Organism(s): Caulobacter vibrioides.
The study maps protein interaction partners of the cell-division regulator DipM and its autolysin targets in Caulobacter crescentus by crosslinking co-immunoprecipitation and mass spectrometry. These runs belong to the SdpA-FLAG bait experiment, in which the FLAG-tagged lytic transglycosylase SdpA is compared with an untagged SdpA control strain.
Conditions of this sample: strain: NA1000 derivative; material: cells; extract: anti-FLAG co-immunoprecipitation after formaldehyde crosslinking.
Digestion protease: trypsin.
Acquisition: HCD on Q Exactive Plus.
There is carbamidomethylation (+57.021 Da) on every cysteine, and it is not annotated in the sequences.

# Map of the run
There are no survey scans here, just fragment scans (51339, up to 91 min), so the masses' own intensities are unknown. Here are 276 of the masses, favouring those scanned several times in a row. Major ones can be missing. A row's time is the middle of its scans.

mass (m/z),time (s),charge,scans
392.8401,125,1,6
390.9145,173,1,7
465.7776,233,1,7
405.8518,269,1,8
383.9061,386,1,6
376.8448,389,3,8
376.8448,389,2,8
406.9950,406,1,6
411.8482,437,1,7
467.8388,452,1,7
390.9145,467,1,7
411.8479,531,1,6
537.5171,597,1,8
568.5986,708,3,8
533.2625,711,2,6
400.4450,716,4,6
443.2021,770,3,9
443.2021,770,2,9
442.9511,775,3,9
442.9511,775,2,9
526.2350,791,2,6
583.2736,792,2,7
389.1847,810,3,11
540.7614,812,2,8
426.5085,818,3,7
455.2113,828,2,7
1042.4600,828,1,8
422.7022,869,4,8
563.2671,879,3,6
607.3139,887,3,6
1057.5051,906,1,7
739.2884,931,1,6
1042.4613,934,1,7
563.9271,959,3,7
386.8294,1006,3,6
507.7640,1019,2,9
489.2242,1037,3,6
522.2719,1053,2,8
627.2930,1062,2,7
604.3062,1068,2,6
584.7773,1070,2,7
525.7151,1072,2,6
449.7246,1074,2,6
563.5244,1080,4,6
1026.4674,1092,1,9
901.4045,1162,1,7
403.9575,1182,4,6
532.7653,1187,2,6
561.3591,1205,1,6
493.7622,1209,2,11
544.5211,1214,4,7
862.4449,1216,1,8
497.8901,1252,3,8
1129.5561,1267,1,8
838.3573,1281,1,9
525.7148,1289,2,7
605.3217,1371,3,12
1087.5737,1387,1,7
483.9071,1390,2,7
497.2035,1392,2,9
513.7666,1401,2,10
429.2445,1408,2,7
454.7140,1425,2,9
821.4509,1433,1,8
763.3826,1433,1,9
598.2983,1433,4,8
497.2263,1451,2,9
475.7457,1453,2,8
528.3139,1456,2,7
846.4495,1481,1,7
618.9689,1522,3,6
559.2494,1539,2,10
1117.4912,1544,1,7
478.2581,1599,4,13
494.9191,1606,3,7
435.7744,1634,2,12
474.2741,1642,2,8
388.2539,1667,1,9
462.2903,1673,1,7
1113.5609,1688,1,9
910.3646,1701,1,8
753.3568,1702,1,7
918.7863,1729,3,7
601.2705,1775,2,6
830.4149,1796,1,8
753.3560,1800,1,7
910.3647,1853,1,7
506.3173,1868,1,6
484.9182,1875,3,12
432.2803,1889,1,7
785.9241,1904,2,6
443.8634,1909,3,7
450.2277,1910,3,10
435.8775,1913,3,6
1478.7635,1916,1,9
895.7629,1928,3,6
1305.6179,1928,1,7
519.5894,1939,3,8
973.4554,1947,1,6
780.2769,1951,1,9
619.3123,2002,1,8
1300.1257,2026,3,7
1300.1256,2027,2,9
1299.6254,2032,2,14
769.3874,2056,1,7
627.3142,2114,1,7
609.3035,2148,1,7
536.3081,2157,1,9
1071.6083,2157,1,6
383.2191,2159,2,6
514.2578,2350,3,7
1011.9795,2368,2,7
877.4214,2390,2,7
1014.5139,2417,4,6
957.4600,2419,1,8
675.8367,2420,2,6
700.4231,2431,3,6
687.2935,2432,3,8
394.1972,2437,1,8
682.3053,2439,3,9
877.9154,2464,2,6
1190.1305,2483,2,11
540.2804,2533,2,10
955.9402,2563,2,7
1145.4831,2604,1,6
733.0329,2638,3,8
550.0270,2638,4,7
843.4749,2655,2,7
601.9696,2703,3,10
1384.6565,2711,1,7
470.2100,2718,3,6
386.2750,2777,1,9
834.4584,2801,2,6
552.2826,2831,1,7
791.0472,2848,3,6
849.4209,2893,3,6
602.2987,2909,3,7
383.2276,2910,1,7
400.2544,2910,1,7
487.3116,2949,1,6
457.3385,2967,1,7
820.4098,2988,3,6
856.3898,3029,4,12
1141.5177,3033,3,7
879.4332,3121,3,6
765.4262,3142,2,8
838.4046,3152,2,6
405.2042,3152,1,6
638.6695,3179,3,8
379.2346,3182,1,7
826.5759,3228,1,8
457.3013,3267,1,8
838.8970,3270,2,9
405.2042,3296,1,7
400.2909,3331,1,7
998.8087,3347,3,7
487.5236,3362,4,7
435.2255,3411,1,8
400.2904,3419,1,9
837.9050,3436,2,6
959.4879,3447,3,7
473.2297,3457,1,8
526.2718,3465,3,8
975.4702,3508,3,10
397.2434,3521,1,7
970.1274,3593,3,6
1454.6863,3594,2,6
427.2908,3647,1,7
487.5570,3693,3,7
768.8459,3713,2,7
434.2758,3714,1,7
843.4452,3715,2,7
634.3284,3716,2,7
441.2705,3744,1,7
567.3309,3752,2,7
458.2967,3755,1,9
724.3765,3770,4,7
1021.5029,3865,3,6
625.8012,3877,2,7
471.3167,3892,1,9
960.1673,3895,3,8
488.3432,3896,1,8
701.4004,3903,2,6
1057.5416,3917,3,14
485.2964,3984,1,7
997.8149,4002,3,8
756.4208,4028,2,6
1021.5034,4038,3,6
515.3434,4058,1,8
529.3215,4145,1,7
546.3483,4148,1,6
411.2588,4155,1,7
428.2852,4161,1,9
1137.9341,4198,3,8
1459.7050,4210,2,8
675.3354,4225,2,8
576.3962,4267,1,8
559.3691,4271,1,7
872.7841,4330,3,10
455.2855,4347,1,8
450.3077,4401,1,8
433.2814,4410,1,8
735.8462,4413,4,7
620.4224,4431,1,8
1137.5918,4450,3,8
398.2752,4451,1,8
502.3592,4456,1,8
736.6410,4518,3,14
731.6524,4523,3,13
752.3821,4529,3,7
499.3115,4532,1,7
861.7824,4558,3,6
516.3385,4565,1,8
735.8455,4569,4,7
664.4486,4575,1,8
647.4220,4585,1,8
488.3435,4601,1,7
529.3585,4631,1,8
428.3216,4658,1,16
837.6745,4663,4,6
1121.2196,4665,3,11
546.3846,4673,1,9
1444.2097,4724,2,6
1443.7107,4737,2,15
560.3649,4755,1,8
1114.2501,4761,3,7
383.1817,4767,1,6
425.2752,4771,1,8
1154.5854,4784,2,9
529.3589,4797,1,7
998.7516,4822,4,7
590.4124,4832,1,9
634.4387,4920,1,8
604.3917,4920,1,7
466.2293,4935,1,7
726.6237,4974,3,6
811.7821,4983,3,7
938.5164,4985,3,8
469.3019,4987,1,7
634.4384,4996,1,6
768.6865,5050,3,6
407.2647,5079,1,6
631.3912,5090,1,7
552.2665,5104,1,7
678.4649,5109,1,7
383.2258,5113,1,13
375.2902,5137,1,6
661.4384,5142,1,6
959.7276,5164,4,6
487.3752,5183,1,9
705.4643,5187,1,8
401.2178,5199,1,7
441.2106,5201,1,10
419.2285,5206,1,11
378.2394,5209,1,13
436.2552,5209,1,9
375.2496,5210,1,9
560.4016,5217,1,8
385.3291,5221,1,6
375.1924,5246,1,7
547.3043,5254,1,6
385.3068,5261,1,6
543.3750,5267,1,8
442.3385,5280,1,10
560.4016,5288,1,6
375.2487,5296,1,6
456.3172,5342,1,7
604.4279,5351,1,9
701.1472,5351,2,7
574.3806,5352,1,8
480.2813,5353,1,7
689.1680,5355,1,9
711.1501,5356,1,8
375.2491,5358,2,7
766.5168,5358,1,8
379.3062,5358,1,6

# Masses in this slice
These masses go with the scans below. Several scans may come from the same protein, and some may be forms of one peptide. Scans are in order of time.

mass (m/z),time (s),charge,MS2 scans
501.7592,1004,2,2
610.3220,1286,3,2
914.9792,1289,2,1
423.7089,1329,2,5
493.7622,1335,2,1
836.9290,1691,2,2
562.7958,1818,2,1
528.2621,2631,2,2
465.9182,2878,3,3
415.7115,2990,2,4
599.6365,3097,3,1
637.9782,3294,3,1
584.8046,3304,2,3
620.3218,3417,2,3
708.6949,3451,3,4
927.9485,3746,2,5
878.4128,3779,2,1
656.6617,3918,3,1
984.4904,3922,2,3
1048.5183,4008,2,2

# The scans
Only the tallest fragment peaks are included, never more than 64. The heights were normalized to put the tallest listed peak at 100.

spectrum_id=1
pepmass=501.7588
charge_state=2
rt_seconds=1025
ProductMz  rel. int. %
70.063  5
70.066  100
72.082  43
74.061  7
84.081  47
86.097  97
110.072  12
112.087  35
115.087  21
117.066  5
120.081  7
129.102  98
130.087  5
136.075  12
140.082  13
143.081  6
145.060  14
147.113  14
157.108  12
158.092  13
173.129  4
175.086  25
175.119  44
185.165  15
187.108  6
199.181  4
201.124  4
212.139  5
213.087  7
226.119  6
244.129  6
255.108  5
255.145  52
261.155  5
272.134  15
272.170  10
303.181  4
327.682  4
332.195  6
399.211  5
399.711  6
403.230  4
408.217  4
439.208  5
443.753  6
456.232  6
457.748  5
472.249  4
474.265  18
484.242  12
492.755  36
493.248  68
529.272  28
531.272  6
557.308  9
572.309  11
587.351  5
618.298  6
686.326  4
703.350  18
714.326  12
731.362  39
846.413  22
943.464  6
Candidates, best first: {"RDLSGW[Oxidation]PR": "moderate, 75%"}
From: Soluble lytic murein transglycosylase SdpA (sdpA, A0A0H3C7P1), if the peptide is right
Assignments: 70.07 imm P, 86.10 imm L/I, 112.09 imm R-NH3, 117.07 internal-SG-CO, 145.06 internal-SG, 157.11 y1-H2O, 158.09 y1-NH3, 173.13 internal-LS-CO, 175.12 y1, 201.12 internal-LS, 255.11 b2-NH3, 255.15 y2-NH3, 272.13 b2, 272.17 y2, 456.23 y3-H2O, 472.25 b4, 492.76 precursor-H2O++, 493.25 precursor-NH3++, 529.27 b5, 531.27 y4, 618.30 y5, 714.33 b6-NH3, 846.41 y7

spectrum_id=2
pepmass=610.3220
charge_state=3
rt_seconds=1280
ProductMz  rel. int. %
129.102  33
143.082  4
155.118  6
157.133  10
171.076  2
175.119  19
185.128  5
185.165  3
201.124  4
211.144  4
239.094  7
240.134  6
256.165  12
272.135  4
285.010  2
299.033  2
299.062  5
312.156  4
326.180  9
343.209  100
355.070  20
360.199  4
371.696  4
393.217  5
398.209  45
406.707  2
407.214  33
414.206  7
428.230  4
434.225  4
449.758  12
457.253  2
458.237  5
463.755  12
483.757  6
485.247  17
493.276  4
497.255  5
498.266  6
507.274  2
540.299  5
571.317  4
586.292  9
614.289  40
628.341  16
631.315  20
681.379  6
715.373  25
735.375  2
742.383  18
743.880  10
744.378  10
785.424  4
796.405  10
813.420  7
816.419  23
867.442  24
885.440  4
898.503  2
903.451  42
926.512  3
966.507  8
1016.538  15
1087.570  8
Candidates, best first: {"RDAAAEKALSTSGLDPAR": "very strong, 99%"}
From: Soluble lytic murein transglycosylase SdpA (sdpA, A0A0H3C7P1)
Assignments: 143.08 internal-AA, 157.13 internal-AL-CO, 175.12 y1, 185.13 internal-AL, 201.12 internal-LS, 272.14 b2, 326.18 y3-NH3, 343.21 y3, 371.70 b7++, 398.21 b8-H2O++, 407.21 b8++, 414.21 b4, 457.25 a5, 458.24 y4, 463.76 b9++, 485.25 b5, 498.27 b10-H2O++, 507.27 b10++, 571.32 y5, 586.29 a6, 614.29 b6, 628.34 y6, 715.37 y7, 742.38 b7, 743.88 b15++, 744.38 b15++ M+1, 785.42 a8, 813.42 b8, 816.42 y8, 885.44 y9-H2O, 903.45 y9, 926.51 b9, 1016.54 y10, 1087.57 y11

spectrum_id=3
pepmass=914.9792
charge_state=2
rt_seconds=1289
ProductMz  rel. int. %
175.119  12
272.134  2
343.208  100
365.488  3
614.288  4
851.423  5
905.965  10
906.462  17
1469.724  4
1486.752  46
Same neutral mass as scan 2, in a different charge state and at about the same time. The peaks in common include scan 2's b2, b6, y1 and y3.
Candidates, best first: {"RDAAAEKALSTSGLDPAR": "weak, 60%"}
From: Soluble lytic murein transglycosylase SdpA (sdpA, A0A0H3C7P1), if the peptide is right
Assignments: 175.12 y1, 272.13 b2, 343.21 y3, 614.29 b6, 905.97 precursor-H2O++, 906.46 precursor-NH3++, 1469.72 b15-NH3, 1486.75 b15

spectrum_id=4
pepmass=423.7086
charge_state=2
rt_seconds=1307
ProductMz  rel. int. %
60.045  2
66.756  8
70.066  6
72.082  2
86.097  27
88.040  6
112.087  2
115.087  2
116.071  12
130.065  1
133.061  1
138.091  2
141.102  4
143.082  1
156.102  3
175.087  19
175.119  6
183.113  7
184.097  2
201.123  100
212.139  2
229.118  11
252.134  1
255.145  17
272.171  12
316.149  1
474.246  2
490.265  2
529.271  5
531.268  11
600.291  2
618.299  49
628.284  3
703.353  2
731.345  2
Candidates, best first: {"DLSGW[Oxidation]PR": "moderate, 75%"}
From: Soluble lytic murein transglycosylase SdpA (sdpA, A0A0H3C7P1), if the peptide is right
Assignments: 60.05 imm S, 70.07 imm P, 86.10 imm L/I, 88.04 a1, 112.09 imm R-NH3, 175.12 y1, 201.12 a2, 229.12 b2, 255.15 y2-NH3, 272.17 y2, 316.15 b3, 474.25 y3, 531.27 y4, 600.29 y5-H2O, 618.30 y5

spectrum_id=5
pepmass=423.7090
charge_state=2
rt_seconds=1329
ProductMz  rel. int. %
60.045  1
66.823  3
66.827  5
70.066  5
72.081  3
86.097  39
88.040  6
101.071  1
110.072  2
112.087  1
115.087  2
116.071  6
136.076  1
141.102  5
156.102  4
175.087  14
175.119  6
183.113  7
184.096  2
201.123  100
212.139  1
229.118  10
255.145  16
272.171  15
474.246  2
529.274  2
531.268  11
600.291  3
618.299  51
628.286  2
Candidates, best first: {"DLSGW[Oxidation]PR": "moderate, 75%"}
From: Soluble lytic murein transglycosylase SdpA (sdpA, A0A0H3C7P1), if the peptide is right
Assignments: 60.05 imm S, 70.07 imm P, 86.10 imm L/I, 88.04 a1, 112.09 imm R-NH3, 175.12 y1, 201.12 a2, 229.12 b2, 255.15 y2-NH3, 272.17 y2, 474.25 y3, 531.27 y4, 600.29 y5-H2O, 618.30 y5

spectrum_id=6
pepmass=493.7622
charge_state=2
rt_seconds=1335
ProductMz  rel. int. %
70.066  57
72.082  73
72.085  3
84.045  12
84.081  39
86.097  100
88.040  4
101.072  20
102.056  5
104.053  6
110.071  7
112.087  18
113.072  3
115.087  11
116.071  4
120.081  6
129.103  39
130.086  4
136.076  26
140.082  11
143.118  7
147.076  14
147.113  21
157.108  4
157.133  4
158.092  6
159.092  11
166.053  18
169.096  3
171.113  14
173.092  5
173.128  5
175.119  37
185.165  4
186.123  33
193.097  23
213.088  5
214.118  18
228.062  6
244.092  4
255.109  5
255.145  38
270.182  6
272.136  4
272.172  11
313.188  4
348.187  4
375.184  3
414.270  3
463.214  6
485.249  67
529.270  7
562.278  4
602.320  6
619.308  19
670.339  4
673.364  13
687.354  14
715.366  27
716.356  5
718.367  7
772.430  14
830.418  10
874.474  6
Candidates, best first: {"RDLSGWPR": "very strong, 98%"}
From: Soluble lytic murein transglycosylase SdpA (sdpA, A0A0H3C7P1)
Assignments: 70.07 imm P, 86.10 imm L/I, 88.04 imm D, 112.09 imm R-NH3, 157.11 y1-H2O, 158.09 y1-NH3, 159.09 imm W, 175.12 y1, 255.11 b2-NH3, 255.15 y2-NH3, 272.14 b2, 272.17 y2, 485.25 precursor-NH3++, 529.27 b5, 830.42 y7

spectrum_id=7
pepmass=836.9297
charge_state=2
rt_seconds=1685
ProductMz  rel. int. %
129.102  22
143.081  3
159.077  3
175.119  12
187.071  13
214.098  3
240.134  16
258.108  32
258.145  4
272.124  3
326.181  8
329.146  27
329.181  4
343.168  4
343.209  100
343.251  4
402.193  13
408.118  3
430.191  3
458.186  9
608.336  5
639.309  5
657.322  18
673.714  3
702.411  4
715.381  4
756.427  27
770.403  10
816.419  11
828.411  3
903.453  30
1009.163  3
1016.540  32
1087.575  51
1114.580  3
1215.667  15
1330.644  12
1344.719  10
Against scan 2, this peptide measures about 156.10 Da lighter. The peaks in common include that scan's y1, y3, y7, y8, y9, y10 and y11. Shifted by that mass: that scan's b4 to 258.11 (b3 here), b5 to 329.15 (b4 here), b6 to 458.19 (b5 here), b8 to 657.32 (b7 here), b9 to 770.40 (b8 here).
Candidates, best first: {"DAAAEKALSTSGLDPAR": "very strong, 99%"}
From: Soluble lytic murein transglycosylase SdpA (sdpA, A0A0H3C7P1)
Assignments: 143.08 internal-AA, 159.08 a2, 175.12 y1, 187.07 b2, 240.13 internal-EK-H2O, 258.11 b3, 258.15 internal-EK, 272.12 internal-AAE, 326.18 y3-NH3, 329.15 b4, 329.18 internal-AEK, 343.21 y3, 430.19 a5, 458.19 b5, 608.34 y12++, 639.31 b7-H2O, 657.32 b7, 715.38 y7, 770.40 b8, 816.42 y8, 828.41 precursor-NH3++, 903.45 y9, 1016.54 y10, 1087.58 y11, 1215.67 y12, 1330.64 b14, 1344.72 y13

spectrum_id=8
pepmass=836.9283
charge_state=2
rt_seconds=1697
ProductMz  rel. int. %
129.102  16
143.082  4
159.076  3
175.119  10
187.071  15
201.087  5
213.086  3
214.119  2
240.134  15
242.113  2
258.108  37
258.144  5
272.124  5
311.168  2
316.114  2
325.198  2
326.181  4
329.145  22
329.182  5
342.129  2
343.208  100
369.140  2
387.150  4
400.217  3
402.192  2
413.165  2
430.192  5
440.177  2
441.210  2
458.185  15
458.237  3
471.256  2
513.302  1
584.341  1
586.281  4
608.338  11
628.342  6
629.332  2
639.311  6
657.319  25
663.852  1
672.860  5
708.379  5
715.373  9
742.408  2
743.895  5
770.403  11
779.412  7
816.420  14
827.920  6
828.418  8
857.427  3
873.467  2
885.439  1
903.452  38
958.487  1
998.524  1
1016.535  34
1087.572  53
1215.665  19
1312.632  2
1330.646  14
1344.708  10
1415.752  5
Same precursor as scan 7 and at about the same time. Recurring here: scan 7's y7, y8, y9, y10, y11, y12, y12++ and y13.
Candidates, best first: {"DAAAEKALSTSGLDPAR": "very strong, 99%"}
From: Soluble lytic murein transglycosylase SdpA (sdpA, A0A0H3C7P1)
Assignments: 143.08 internal-AA, 159.08 a2, 175.12 y1, 187.07 b2, 201.09 internal-AE, 213.09 internal-DP, 214.12 internal-AAA, 240.13 internal-EK-H2O, 258.11 b3, 258.14 internal-EK, 272.12 internal-AAE, 311.17 internal-AEK-H2O, 325.20 y3-H2O, 326.18 y3-NH3, 329.15 b4, 329.18 internal-AEK, 343.21 y3, 400.22 internal-AAEK, 430.19 a5, 440.18 b5-H2O, 441.21 y4-NH3, 458.19 b5, 458.24 y4, 586.28 b6, 608.34 y12++, 628.34 y6, 639.31 b7-H2O, 657.32 b7, 663.85 y13-H2O++, 672.86 y13++, 708.38 y14++, 715.37 y7, 742.41 a8, 743.90 y15++, 770.40 b8, 779.41 y16++, 816.42 y8, 827.92 precursor-H2O++, 828.42 precursor-NH3++, 857.43 b9, 885.44 y9-H2O, 903.45 y9, 958.49 b10, 998.52 y10-H2O, 1016.54 y10, 1087.57 y11, 1215.67 y12, 1312.63 b14-H2O, 1330.65 b14, 1344.71 y13, 1415.75 y14

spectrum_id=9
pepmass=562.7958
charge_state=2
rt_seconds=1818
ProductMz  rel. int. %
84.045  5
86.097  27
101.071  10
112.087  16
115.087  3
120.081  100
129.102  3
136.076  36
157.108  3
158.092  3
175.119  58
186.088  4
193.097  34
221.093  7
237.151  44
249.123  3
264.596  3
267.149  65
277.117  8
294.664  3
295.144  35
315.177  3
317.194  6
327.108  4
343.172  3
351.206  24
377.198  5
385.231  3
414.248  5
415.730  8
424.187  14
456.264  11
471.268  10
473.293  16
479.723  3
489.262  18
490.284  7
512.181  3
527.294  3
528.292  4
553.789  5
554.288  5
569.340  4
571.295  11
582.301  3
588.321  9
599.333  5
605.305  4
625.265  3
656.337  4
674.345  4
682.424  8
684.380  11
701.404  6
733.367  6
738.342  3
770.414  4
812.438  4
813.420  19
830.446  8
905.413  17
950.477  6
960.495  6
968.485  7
Candidates, best first: {"FFELDAARR": "very strong, 99%"}
From: Soluble lytic murein transglycosylase SdpA (sdpA, A0A0H3C7P1)
Assignments: 84.05 imm E-H2O, 86.10 imm L/I, 112.09 imm R-NH3, 120.08 imm F, 157.11 y1-H2O, 158.09 y1-NH3, 175.12 y1, 237.15 y4++, 249.12 internal-FE-CO, 267.15 a2, 277.12 internal-FE, 294.66 y5++, 295.14 b2, 351.21 y6++, 385.23 y3-NH3, 415.73 y7++, 424.19 b3, 456.26 y4-NH3, 473.29 y4, 489.26 y8++, 553.79 precursor-H2O++, 554.29 precursor-NH3++, 571.30 y5-NH3, 588.32 y5, 684.38 y6-NH3, 701.40 y6, 812.44 y7-H2O, 813.42 y7-NH3, 830.45 y7, 950.48 b8, 960.50 y8-NH3

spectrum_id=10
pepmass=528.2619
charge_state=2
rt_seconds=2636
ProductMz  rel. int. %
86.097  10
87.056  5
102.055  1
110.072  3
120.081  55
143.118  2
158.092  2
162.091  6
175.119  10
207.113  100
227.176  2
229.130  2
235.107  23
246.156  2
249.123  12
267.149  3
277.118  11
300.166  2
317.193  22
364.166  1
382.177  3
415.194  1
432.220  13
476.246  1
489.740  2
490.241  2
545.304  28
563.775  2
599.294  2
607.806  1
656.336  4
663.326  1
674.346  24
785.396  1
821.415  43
Candidates, best first: {"SFFELDAAR": "very strong, 99%"}
From: Soluble lytic murein transglycosylase SdpA (sdpA, A0A0H3C7P1)
Assignments: 86.10 imm L/I, 102.06 imm E, 120.08 imm F, 158.09 y1-NH3, 175.12 y1, 207.11 a2, 229.13 y2-NH3, 235.11 b2, 246.16 y2, 249.12 internal-FE-CO, 277.12 internal-FE, 300.17 y3-NH3, 317.19 y3, 364.17 b3-H2O, 382.18 b3, 415.19 y4-NH3, 432.22 y4, 545.30 y5, 656.34 y6-H2O, 674.35 y6, 821.42 y7

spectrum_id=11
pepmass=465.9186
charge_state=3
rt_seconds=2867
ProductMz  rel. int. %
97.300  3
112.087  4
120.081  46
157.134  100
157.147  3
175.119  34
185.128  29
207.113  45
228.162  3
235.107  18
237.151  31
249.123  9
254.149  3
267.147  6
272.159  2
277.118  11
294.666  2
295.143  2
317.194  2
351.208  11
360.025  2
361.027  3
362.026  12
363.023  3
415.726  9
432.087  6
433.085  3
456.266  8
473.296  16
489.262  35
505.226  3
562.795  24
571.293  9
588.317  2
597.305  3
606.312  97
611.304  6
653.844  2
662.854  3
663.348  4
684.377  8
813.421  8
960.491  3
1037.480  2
Compared with scan 9, the neutral mass is about 271.16 Da heavier. Shared peaks include scan 9's y1, y4, y4++, y5, y5++, y6++, y7++ and y8++.
Candidates, best first: {"ALSFFELDAARR": "very strong, 99%"}
From: Soluble lytic murein transglycosylase SdpA (sdpA, A0A0H3C7P1)
Assignments: 112.09 imm R-NH3, 120.08 imm F, 157.13 a2, 175.12 y1, 185.13 b2, 207.11 internal-SF-CO, 235.11 internal-SF, 237.15 y4++, 249.12 internal-FE-CO, 254.15 b3-H2O, 267.15 internal-FF-CO, 272.16 b3, 277.12 internal-FE, 294.67 y5++, 295.14 internal-FF, 351.21 y6++, 415.73 y7++, 456.27 y4-NH3, 473.30 y4, 489.26 y8++, 505.23 internal-FELD, 562.80 y9++, 571.29 y5-NH3, 588.32 y5, 597.31 y10-H2O++, 606.31 y10++, 653.84 y11-H2O++, 662.85 y11++, 684.38 y6-NH3, 813.42 y7-NH3, 960.49 y8-NH3

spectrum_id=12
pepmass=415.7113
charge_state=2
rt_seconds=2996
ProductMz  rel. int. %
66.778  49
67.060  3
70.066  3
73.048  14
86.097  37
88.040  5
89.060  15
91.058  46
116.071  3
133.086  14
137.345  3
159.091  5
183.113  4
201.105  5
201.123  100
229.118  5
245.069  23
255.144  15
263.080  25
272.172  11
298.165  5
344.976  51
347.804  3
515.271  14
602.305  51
Candidates, best first: {"DLSGWPR": "very strong, 98%"}
From: Soluble lytic murein transglycosylase SdpA (sdpA, A0A0H3C7P1)
Assignments: 70.07 imm P, 86.10 imm L/I, 88.04 a1, 159.09 imm W, 201.12 a2, 229.12 b2, 255.14 y2-NH3, 272.17 y2, 515.27 y4, 602.31 y5

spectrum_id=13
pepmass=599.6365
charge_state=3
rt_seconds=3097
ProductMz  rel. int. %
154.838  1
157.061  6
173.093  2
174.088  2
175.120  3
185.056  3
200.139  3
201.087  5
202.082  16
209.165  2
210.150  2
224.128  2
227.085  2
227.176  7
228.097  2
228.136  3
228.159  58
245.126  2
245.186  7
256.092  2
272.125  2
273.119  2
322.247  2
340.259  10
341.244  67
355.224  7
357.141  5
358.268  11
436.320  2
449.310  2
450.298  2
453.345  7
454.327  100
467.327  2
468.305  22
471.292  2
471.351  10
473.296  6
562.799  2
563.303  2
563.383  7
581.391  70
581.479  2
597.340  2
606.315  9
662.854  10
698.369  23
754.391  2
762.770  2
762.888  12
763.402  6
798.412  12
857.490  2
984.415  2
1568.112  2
Against scan 11, this peptide measures about 401.15 Da heavier. Recurring here: that scan's y1, y4, y9++, y10++ and y11++.
Candidates, best first: {"SNAEALSFFELDAARR": "very strong, 99%"}
From: Soluble lytic murein transglycosylase SdpA (sdpA, A0A0H3C7P1)
Assignments: 174.09 a2, 175.12 y1, 185.06 b2-NH3, 202.08 b2, 245.13 a3, 256.09 b3-NH3, 273.12 b3, 473.30 y4, 562.80 y9++, 563.30 y9++ M+1, 606.32 y10++, 662.85 y11++, 698.37 y12++, 754.39 y13-NH3++, 762.89 y13++, 798.41 y14++

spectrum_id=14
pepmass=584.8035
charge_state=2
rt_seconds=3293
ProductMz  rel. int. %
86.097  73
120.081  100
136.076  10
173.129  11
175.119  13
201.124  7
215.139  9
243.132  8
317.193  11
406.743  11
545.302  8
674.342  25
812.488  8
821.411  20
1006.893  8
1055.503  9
Compared with scan 10, this peptide measures about 113.08 Da heavier. Recurring here: that scan's y1, y3, y5, y6 and y7.
Candidates, best first: {"LSFFELDAAR": "very strong, 99%"}
From: Soluble lytic murein transglycosylase SdpA (sdpA, A0A0H3C7P1)
Assignments: 86.10 imm L/I, 120.08 imm F, 173.13 a2, 175.12 y1, 201.12 b2, 215.14 internal-EL-CO, 243.13 internal-EL, 317.19 y3, 545.30 y5, 674.34 y6, 821.41 y7, 1055.50 y9

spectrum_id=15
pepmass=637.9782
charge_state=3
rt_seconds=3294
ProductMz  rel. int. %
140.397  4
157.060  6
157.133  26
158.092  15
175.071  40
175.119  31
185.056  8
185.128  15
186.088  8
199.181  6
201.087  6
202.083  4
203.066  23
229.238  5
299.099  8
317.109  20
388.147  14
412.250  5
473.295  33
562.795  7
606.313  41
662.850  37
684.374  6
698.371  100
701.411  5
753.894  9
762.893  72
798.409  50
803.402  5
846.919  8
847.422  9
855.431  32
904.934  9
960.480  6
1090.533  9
Against scan 13, this peptide measures about 115.03 Da heavier. Shared peaks include that scan's y1, y4, y9++, y10++, y11++, y12++, y13++ and y14++. Shifted by that mass: scan 13's b2 to 317.11 (b3 here), b3 to 388.15 (b4 here).
Candidates, best first: {"DSNAEALSFFELDAARR": "very strong, 99%"}
From: Soluble lytic murein transglycosylase SdpA (sdpA, A0A0H3C7P1)
Assignments: 157.13 internal-AL-CO, 158.09 y1-NH3, 175.07 a2, 175.12 y1, 185.06 b2-H2O, 185.13 internal-AL, 186.09 internal-NA, 201.09 internal-AE, 202.08 internal-SN, 203.07 b2, 299.10 b3-H2O, 317.11 b3, 388.15 b4, 473.30 y4, 562.80 y9++, 606.31 y10++, 662.85 y11++, 684.37 y6-NH3, 698.37 y12++, 701.41 y6, 753.89 y13-H2O++, 762.89 y13++, 798.41 y14++, 846.92 y15-NH3++, 847.42 y15-NH3++ M+1, 855.43 y15++, 960.48 y8-NH3

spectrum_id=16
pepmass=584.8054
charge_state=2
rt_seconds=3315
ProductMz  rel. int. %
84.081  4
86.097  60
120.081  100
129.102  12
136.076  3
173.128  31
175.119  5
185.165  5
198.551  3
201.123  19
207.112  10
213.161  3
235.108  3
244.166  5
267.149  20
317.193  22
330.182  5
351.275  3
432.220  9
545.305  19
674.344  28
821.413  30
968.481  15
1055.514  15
Same precursor as scan 14 and at about the same time. The peaks in common include scan 14's b2, y1, y3, y5, y6, y7 and y9.
Candidates, best first: {"LSFFELDAAR": "very strong, 99%"}
From: Soluble lytic murein transglycosylase SdpA (sdpA, A0A0H3C7P1)
Assignments: 86.10 imm L/I, 120.08 imm F, 173.13 a2, 175.12 y1, 201.12 b2, 207.11 internal-SF-CO, 235.11 internal-SF, 317.19 y3, 330.18 b3-H2O, 432.22 y4, 545.31 y5, 674.34 y6, 821.41 y7, 968.48 y8, 1055.51 y9

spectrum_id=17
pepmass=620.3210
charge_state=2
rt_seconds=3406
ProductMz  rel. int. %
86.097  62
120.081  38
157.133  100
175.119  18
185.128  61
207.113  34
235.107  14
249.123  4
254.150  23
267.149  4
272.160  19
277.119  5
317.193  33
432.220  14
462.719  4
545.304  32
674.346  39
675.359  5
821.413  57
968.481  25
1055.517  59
Compared with scan 16, this peptide measures about 71.03 Da heavier. Recurring here: that scan's y1, y3, y4, y5, y6, y7, y8 and y9. Moved by the same mass: scan 16's b2 to 272.16 (b3 here).
Candidates, best first: {"ALSFFELDAAR": "very strong, 99%"}
From: Soluble lytic murein transglycosylase SdpA (sdpA, A0A0H3C7P1)
Assignments: 86.10 imm L/I, 120.08 imm F, 157.13 a2, 175.12 y1, 185.13 b2, 207.11 internal-SF-CO, 235.11 internal-SF, 249.12 internal-FE-CO, 254.15 b3-H2O, 272.16 b3, 277.12 internal-FE, 317.19 y3, 432.22 y4, 545.30 y5, 674.35 y6, 821.41 y7, 968.48 y8, 1055.52 y9

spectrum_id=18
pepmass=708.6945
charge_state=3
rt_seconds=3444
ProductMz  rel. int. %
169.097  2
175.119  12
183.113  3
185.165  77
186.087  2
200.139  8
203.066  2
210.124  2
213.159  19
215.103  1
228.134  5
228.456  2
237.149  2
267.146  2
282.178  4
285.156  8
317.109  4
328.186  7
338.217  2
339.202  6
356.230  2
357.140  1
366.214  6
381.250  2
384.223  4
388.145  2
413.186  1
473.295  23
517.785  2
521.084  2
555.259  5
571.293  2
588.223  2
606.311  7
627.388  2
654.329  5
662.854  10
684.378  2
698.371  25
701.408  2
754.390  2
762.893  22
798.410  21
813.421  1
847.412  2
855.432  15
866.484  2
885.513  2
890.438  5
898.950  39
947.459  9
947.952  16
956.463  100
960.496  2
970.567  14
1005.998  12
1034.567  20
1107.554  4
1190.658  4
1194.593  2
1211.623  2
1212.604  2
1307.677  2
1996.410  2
Relative to scan 15, this peptide measures about 212.15 Da heavier. Shared peaks include that scan's y4, y6, y10++, y11++, y12++, y13++, y14++ and y15++.
Candidates, best first: {"LVDSNAEALSFFELDAARR": "very strong, 99%"}
From: Soluble lytic murein transglycosylase SdpA (sdpA, A0A0H3C7P1)
Assignments: 175.12 y1, 185.17 a2, 186.09 internal-NA, 203.07 internal-DS, 213.16 b2, 215.10 internal-VD, 237.15 y4++, 317.11 internal-DSN, 328.19 b3, 388.15 internal-DSNA, 473.30 y4, 571.29 y5-NH3, 606.31 y10++, 662.85 y11++, 684.38 y6-NH3, 698.37 y12++, 701.41 y6, 762.89 y13++, 798.41 y14++, 813.42 y7-NH3, 855.43 y15++, 890.44 y16-NH3++, 898.95 y16++, 947.46 y17-H2O++, 947.95 y17-NH3++, 956.46 y17++, 960.50 y8-NH3, 1006.00 y18++, 1107.55 y9-NH3, 1194.59 y10-NH3, 1211.62 y10, 1307.68 y11-NH3

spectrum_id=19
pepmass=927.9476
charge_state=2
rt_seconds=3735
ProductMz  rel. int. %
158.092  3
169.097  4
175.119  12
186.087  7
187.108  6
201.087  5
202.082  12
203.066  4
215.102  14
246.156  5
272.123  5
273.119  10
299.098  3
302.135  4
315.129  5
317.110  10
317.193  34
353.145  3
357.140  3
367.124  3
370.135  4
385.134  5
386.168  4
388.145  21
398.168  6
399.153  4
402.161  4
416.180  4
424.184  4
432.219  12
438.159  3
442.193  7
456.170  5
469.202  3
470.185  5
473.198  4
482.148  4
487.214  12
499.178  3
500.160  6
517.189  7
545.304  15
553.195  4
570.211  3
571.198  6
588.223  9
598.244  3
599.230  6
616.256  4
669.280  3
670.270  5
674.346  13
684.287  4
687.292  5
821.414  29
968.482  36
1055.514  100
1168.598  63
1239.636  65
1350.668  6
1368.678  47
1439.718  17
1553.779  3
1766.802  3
Against scan 17, this peptide measures about 615.25 Da heavier. Shared peaks include that scan's y1, y3, y4, y5, y6, y7, y8 and y9.
Candidates, best first: {"VDSNAEALSFFELDAAR": "very strong, 99%"}
From: Soluble lytic murein transglycosylase SdpA (sdpA, A0A0H3C7P1)
Assignments: 158.09 y1-NH3, 175.12 y1, 186.09 internal-NA, 187.11 a2, 201.09 internal-AE, 202.08 internal-SN, 203.07 internal-DS, 215.10 b2, 246.16 y2, 272.12 internal-AEA, 273.12 internal-SNA, 299.10 internal-DSN-H2O, 302.14 b3, 315.13 internal-NAE, 317.11 internal-DSN, 317.19 y3, 386.17 internal-NAEA, 388.15 internal-DSNA, 398.17 b4-H2O, 399.15 b4-NH3, 402.16 internal-SNAE, 416.18 b4, 424.18 internal-FFE, 432.22 y4, 469.20 b5-H2O, 470.19 b5-NH3, 487.21 b5, 545.30 y5, 598.24 b6-H2O, 599.23 b6-NH3, 616.26 b6, 669.28 b7-H2O, 670.27 b7-NH3, 674.35 y6, 687.29 b7, 821.41 y7, 968.48 y8, 1055.51 y9, 1168.60 y10, 1239.64 y11, 1350.67 y12-H2O, 1368.68 y12, 1439.72 y13

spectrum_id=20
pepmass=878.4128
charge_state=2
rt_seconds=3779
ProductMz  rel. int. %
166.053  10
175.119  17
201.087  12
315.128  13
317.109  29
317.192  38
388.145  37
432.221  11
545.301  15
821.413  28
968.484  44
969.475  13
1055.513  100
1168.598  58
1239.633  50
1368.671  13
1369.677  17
Against scan 19, the neutral mass is about 99.07 Da lighter. Recurring here: that scan's y4, y5, y7, y8, y9, y10, y11 and y12. Moved by the same mass: scan 19's b4 to 317.11 (b3 here), b5 to 388.15 (b4 here).
Candidates, best first: {"DSNAEALSFFELDAAR": "very strong, 99%"}
From: Soluble lytic murein transglycosylase SdpA (sdpA, A0A0H3C7P1)
Assignments: 175.12 y1, 201.09 internal-AE, 315.13 internal-NAE, 317.11 b3, 317.19 y3, 388.15 b4, 432.22 y4, 545.30 y5, 821.41 y7, 968.48 y8, 1055.51 y9, 1168.60 y10, 1239.63 y11, 1368.67 y12, 1369.68 y12 M+1

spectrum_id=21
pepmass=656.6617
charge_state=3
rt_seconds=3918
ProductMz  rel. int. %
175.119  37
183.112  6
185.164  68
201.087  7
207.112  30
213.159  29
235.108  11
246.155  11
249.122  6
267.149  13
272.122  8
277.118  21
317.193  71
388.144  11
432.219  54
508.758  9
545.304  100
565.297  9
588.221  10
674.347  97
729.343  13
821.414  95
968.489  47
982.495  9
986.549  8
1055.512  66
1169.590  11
Against scan 19, this peptide measures about 113.08 Da heavier. Recurring here: scan 19's y2, y3, y4, y5, y6, y7, y8 and y9. Shifted by that mass: that scan's b6 to 729.34 (b7 here).
Candidates, best first: {"LVDSNAEALSFFELDAAR": "very strong, 99%"}
From: Soluble lytic murein transglycosylase SdpA (sdpA, A0A0H3C7P1)
Assignments: 175.12 y1, 185.16 a2, 201.09 internal-AE, 207.11 internal-SF-CO, 213.16 b2, 235.11 internal-SF, 246.16 y2, 249.12 internal-FE-CO, 272.12 internal-AEA, 277.12 internal-FE, 317.19 y3, 388.14 internal-DSNA, 432.22 y4, 545.30 y5, 674.35 y6, 729.34 b7, 821.41 y7, 968.49 y8, 982.50 b10-H2O, 1055.51 y9

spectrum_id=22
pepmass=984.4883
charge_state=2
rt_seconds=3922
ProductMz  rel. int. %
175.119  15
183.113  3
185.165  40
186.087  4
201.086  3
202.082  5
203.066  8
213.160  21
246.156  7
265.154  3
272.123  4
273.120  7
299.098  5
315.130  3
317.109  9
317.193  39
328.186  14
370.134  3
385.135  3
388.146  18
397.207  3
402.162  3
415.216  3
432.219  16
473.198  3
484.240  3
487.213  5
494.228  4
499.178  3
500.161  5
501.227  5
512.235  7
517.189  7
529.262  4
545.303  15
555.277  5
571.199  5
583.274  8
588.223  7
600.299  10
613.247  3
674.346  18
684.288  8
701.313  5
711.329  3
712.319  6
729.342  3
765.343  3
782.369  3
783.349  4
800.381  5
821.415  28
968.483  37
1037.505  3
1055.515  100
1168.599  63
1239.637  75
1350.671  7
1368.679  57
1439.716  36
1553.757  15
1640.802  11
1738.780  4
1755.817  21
The same neutral mass as scan 21, in a different charge state and at about the same time. The peaks in common include that scan's y2, y3, y4, y5, y6, y7, y8 and y9.
Candidates, best first: {"LVDSNAEALSFFELDAAR": "very strong, 99%"}
From: Soluble lytic murein transglycosylase SdpA (sdpA, A0A0H3C7P1)
Assignments: 175.12 y1, 185.17 a2, 186.09 internal-NA, 201.09 internal-AE, 202.08 internal-SN, 203.07 internal-DS, 213.16 b2, 246.16 y2, 272.12 internal-AEA, 273.12 internal-SNA, 299.10 internal-DSN-H2O, 315.13 internal-NAE, 317.11 internal-DSN, 317.19 y3, 328.19 b3, 388.15 internal-DSNA, 397.21 b4-H2O, 402.16 internal-SNAE, 415.22 b4, 432.22 y4, 512.24 b5-NH3, 529.26 b5, 545.30 y5, 583.27 b6-NH3, 600.30 b6, 674.35 y6, 711.33 b7-H2O, 712.32 b7-NH3, 729.34 b7, 782.37 b8-H2O, 783.35 b8-NH3, 800.38 b8, 821.42 y7, 968.48 y8, 1037.51 y9-H2O, 1055.52 y9, 1168.60 y10, 1239.64 y11, 1350.67 y12-H2O, 1368.68 y12, 1439.72 y13, 1553.76 y14, 1640.80 y15, 1738.78 y16-NH3, 1755.82 y16

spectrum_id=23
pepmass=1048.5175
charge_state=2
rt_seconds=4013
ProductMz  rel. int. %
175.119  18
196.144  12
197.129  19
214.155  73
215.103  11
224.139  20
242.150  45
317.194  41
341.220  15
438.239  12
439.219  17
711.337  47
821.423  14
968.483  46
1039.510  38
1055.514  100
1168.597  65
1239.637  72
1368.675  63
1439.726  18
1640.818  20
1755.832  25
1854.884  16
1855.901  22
Relative to scan 21, this peptide measures about 128.06 Da heavier. Shared peaks include that scan's y1, y3, y7, y8 and y9. Shifted by that mass: scan 21's b2 to 341.22 (b3 here).
Candidates, best first: {"QLVDSNAEALSFFELDAAR": "very strong, 99%"}
From: Soluble lytic murein transglycosylase SdpA (sdpA, A0A0H3C7P1)
Assignments: 175.12 y1, 214.16 a2, 215.10 internal-VD, 224.14 b2-H2O, 242.15 b2, 317.19 y3, 341.22 b3, 438.24 b4-H2O, 439.22 b4-NH3, 711.34 b7-NH3, 821.42 y7, 968.48 y8, 1039.51 precursor-H2O++, 1055.51 y9, 1168.60 y10, 1239.64 y11, 1368.68 y12, 1439.73 y13, 1640.82 y15, 1755.83 y16, 1854.88 y17, 1855.90 y17 M+1

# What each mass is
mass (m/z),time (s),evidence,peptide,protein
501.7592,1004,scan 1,RDLSGW[Oxidation]PR (uncertain),"sdpA, if the peptide is right"
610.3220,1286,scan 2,RDAAAEKALSTSGLDPAR,sdpA
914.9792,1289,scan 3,RDAAAEKALSTSGLDPAR (uncertain),"sdpA, if the peptide is right"
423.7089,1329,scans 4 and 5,DLSGW[Oxidation]PR (uncertain),"sdpA, if the peptide is right"
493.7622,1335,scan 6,RDLSGWPR,sdpA
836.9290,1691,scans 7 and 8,DAAAEKALSTSGLDPAR,sdpA
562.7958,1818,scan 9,FFELDAARR,sdpA
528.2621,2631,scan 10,SFFELDAAR,sdpA
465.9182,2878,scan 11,ALSFFELDAARR,sdpA
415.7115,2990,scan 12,DLSGWPR,sdpA
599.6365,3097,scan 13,SNAEALSFFELDAARR,sdpA
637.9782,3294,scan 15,DSNAEALSFFELDAARR,sdpA
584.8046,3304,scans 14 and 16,LSFFELDAAR,sdpA
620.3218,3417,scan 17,ALSFFELDAAR,sdpA
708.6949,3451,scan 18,LVDSNAEALSFFELDAARR,sdpA
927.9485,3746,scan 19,VDSNAEALSFFELDAAR,sdpA
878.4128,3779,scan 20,DSNAEALSFFELDAAR,sdpA
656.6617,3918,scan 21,LVDSNAEALSFFELDAAR,sdpA
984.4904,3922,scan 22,LVDSNAEALSFFELDAAR,sdpA
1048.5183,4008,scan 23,QLVDSNAEALSFFELDAAR,sdpA

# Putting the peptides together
- Scans 2, 6, 7, 8, 9, 10, 11, 12, 13, 14, 15, 16, 17, 18, 19, 20, 21, 22 and 23: 16 peptides of Soluble lytic murein transglycosylase SdpA (sdpA, A0A0H3C7P1). These scans cover residues 93-119 and 123-140 of its 699 residues. Scans 1, 3, 4 and 5 may belong here too.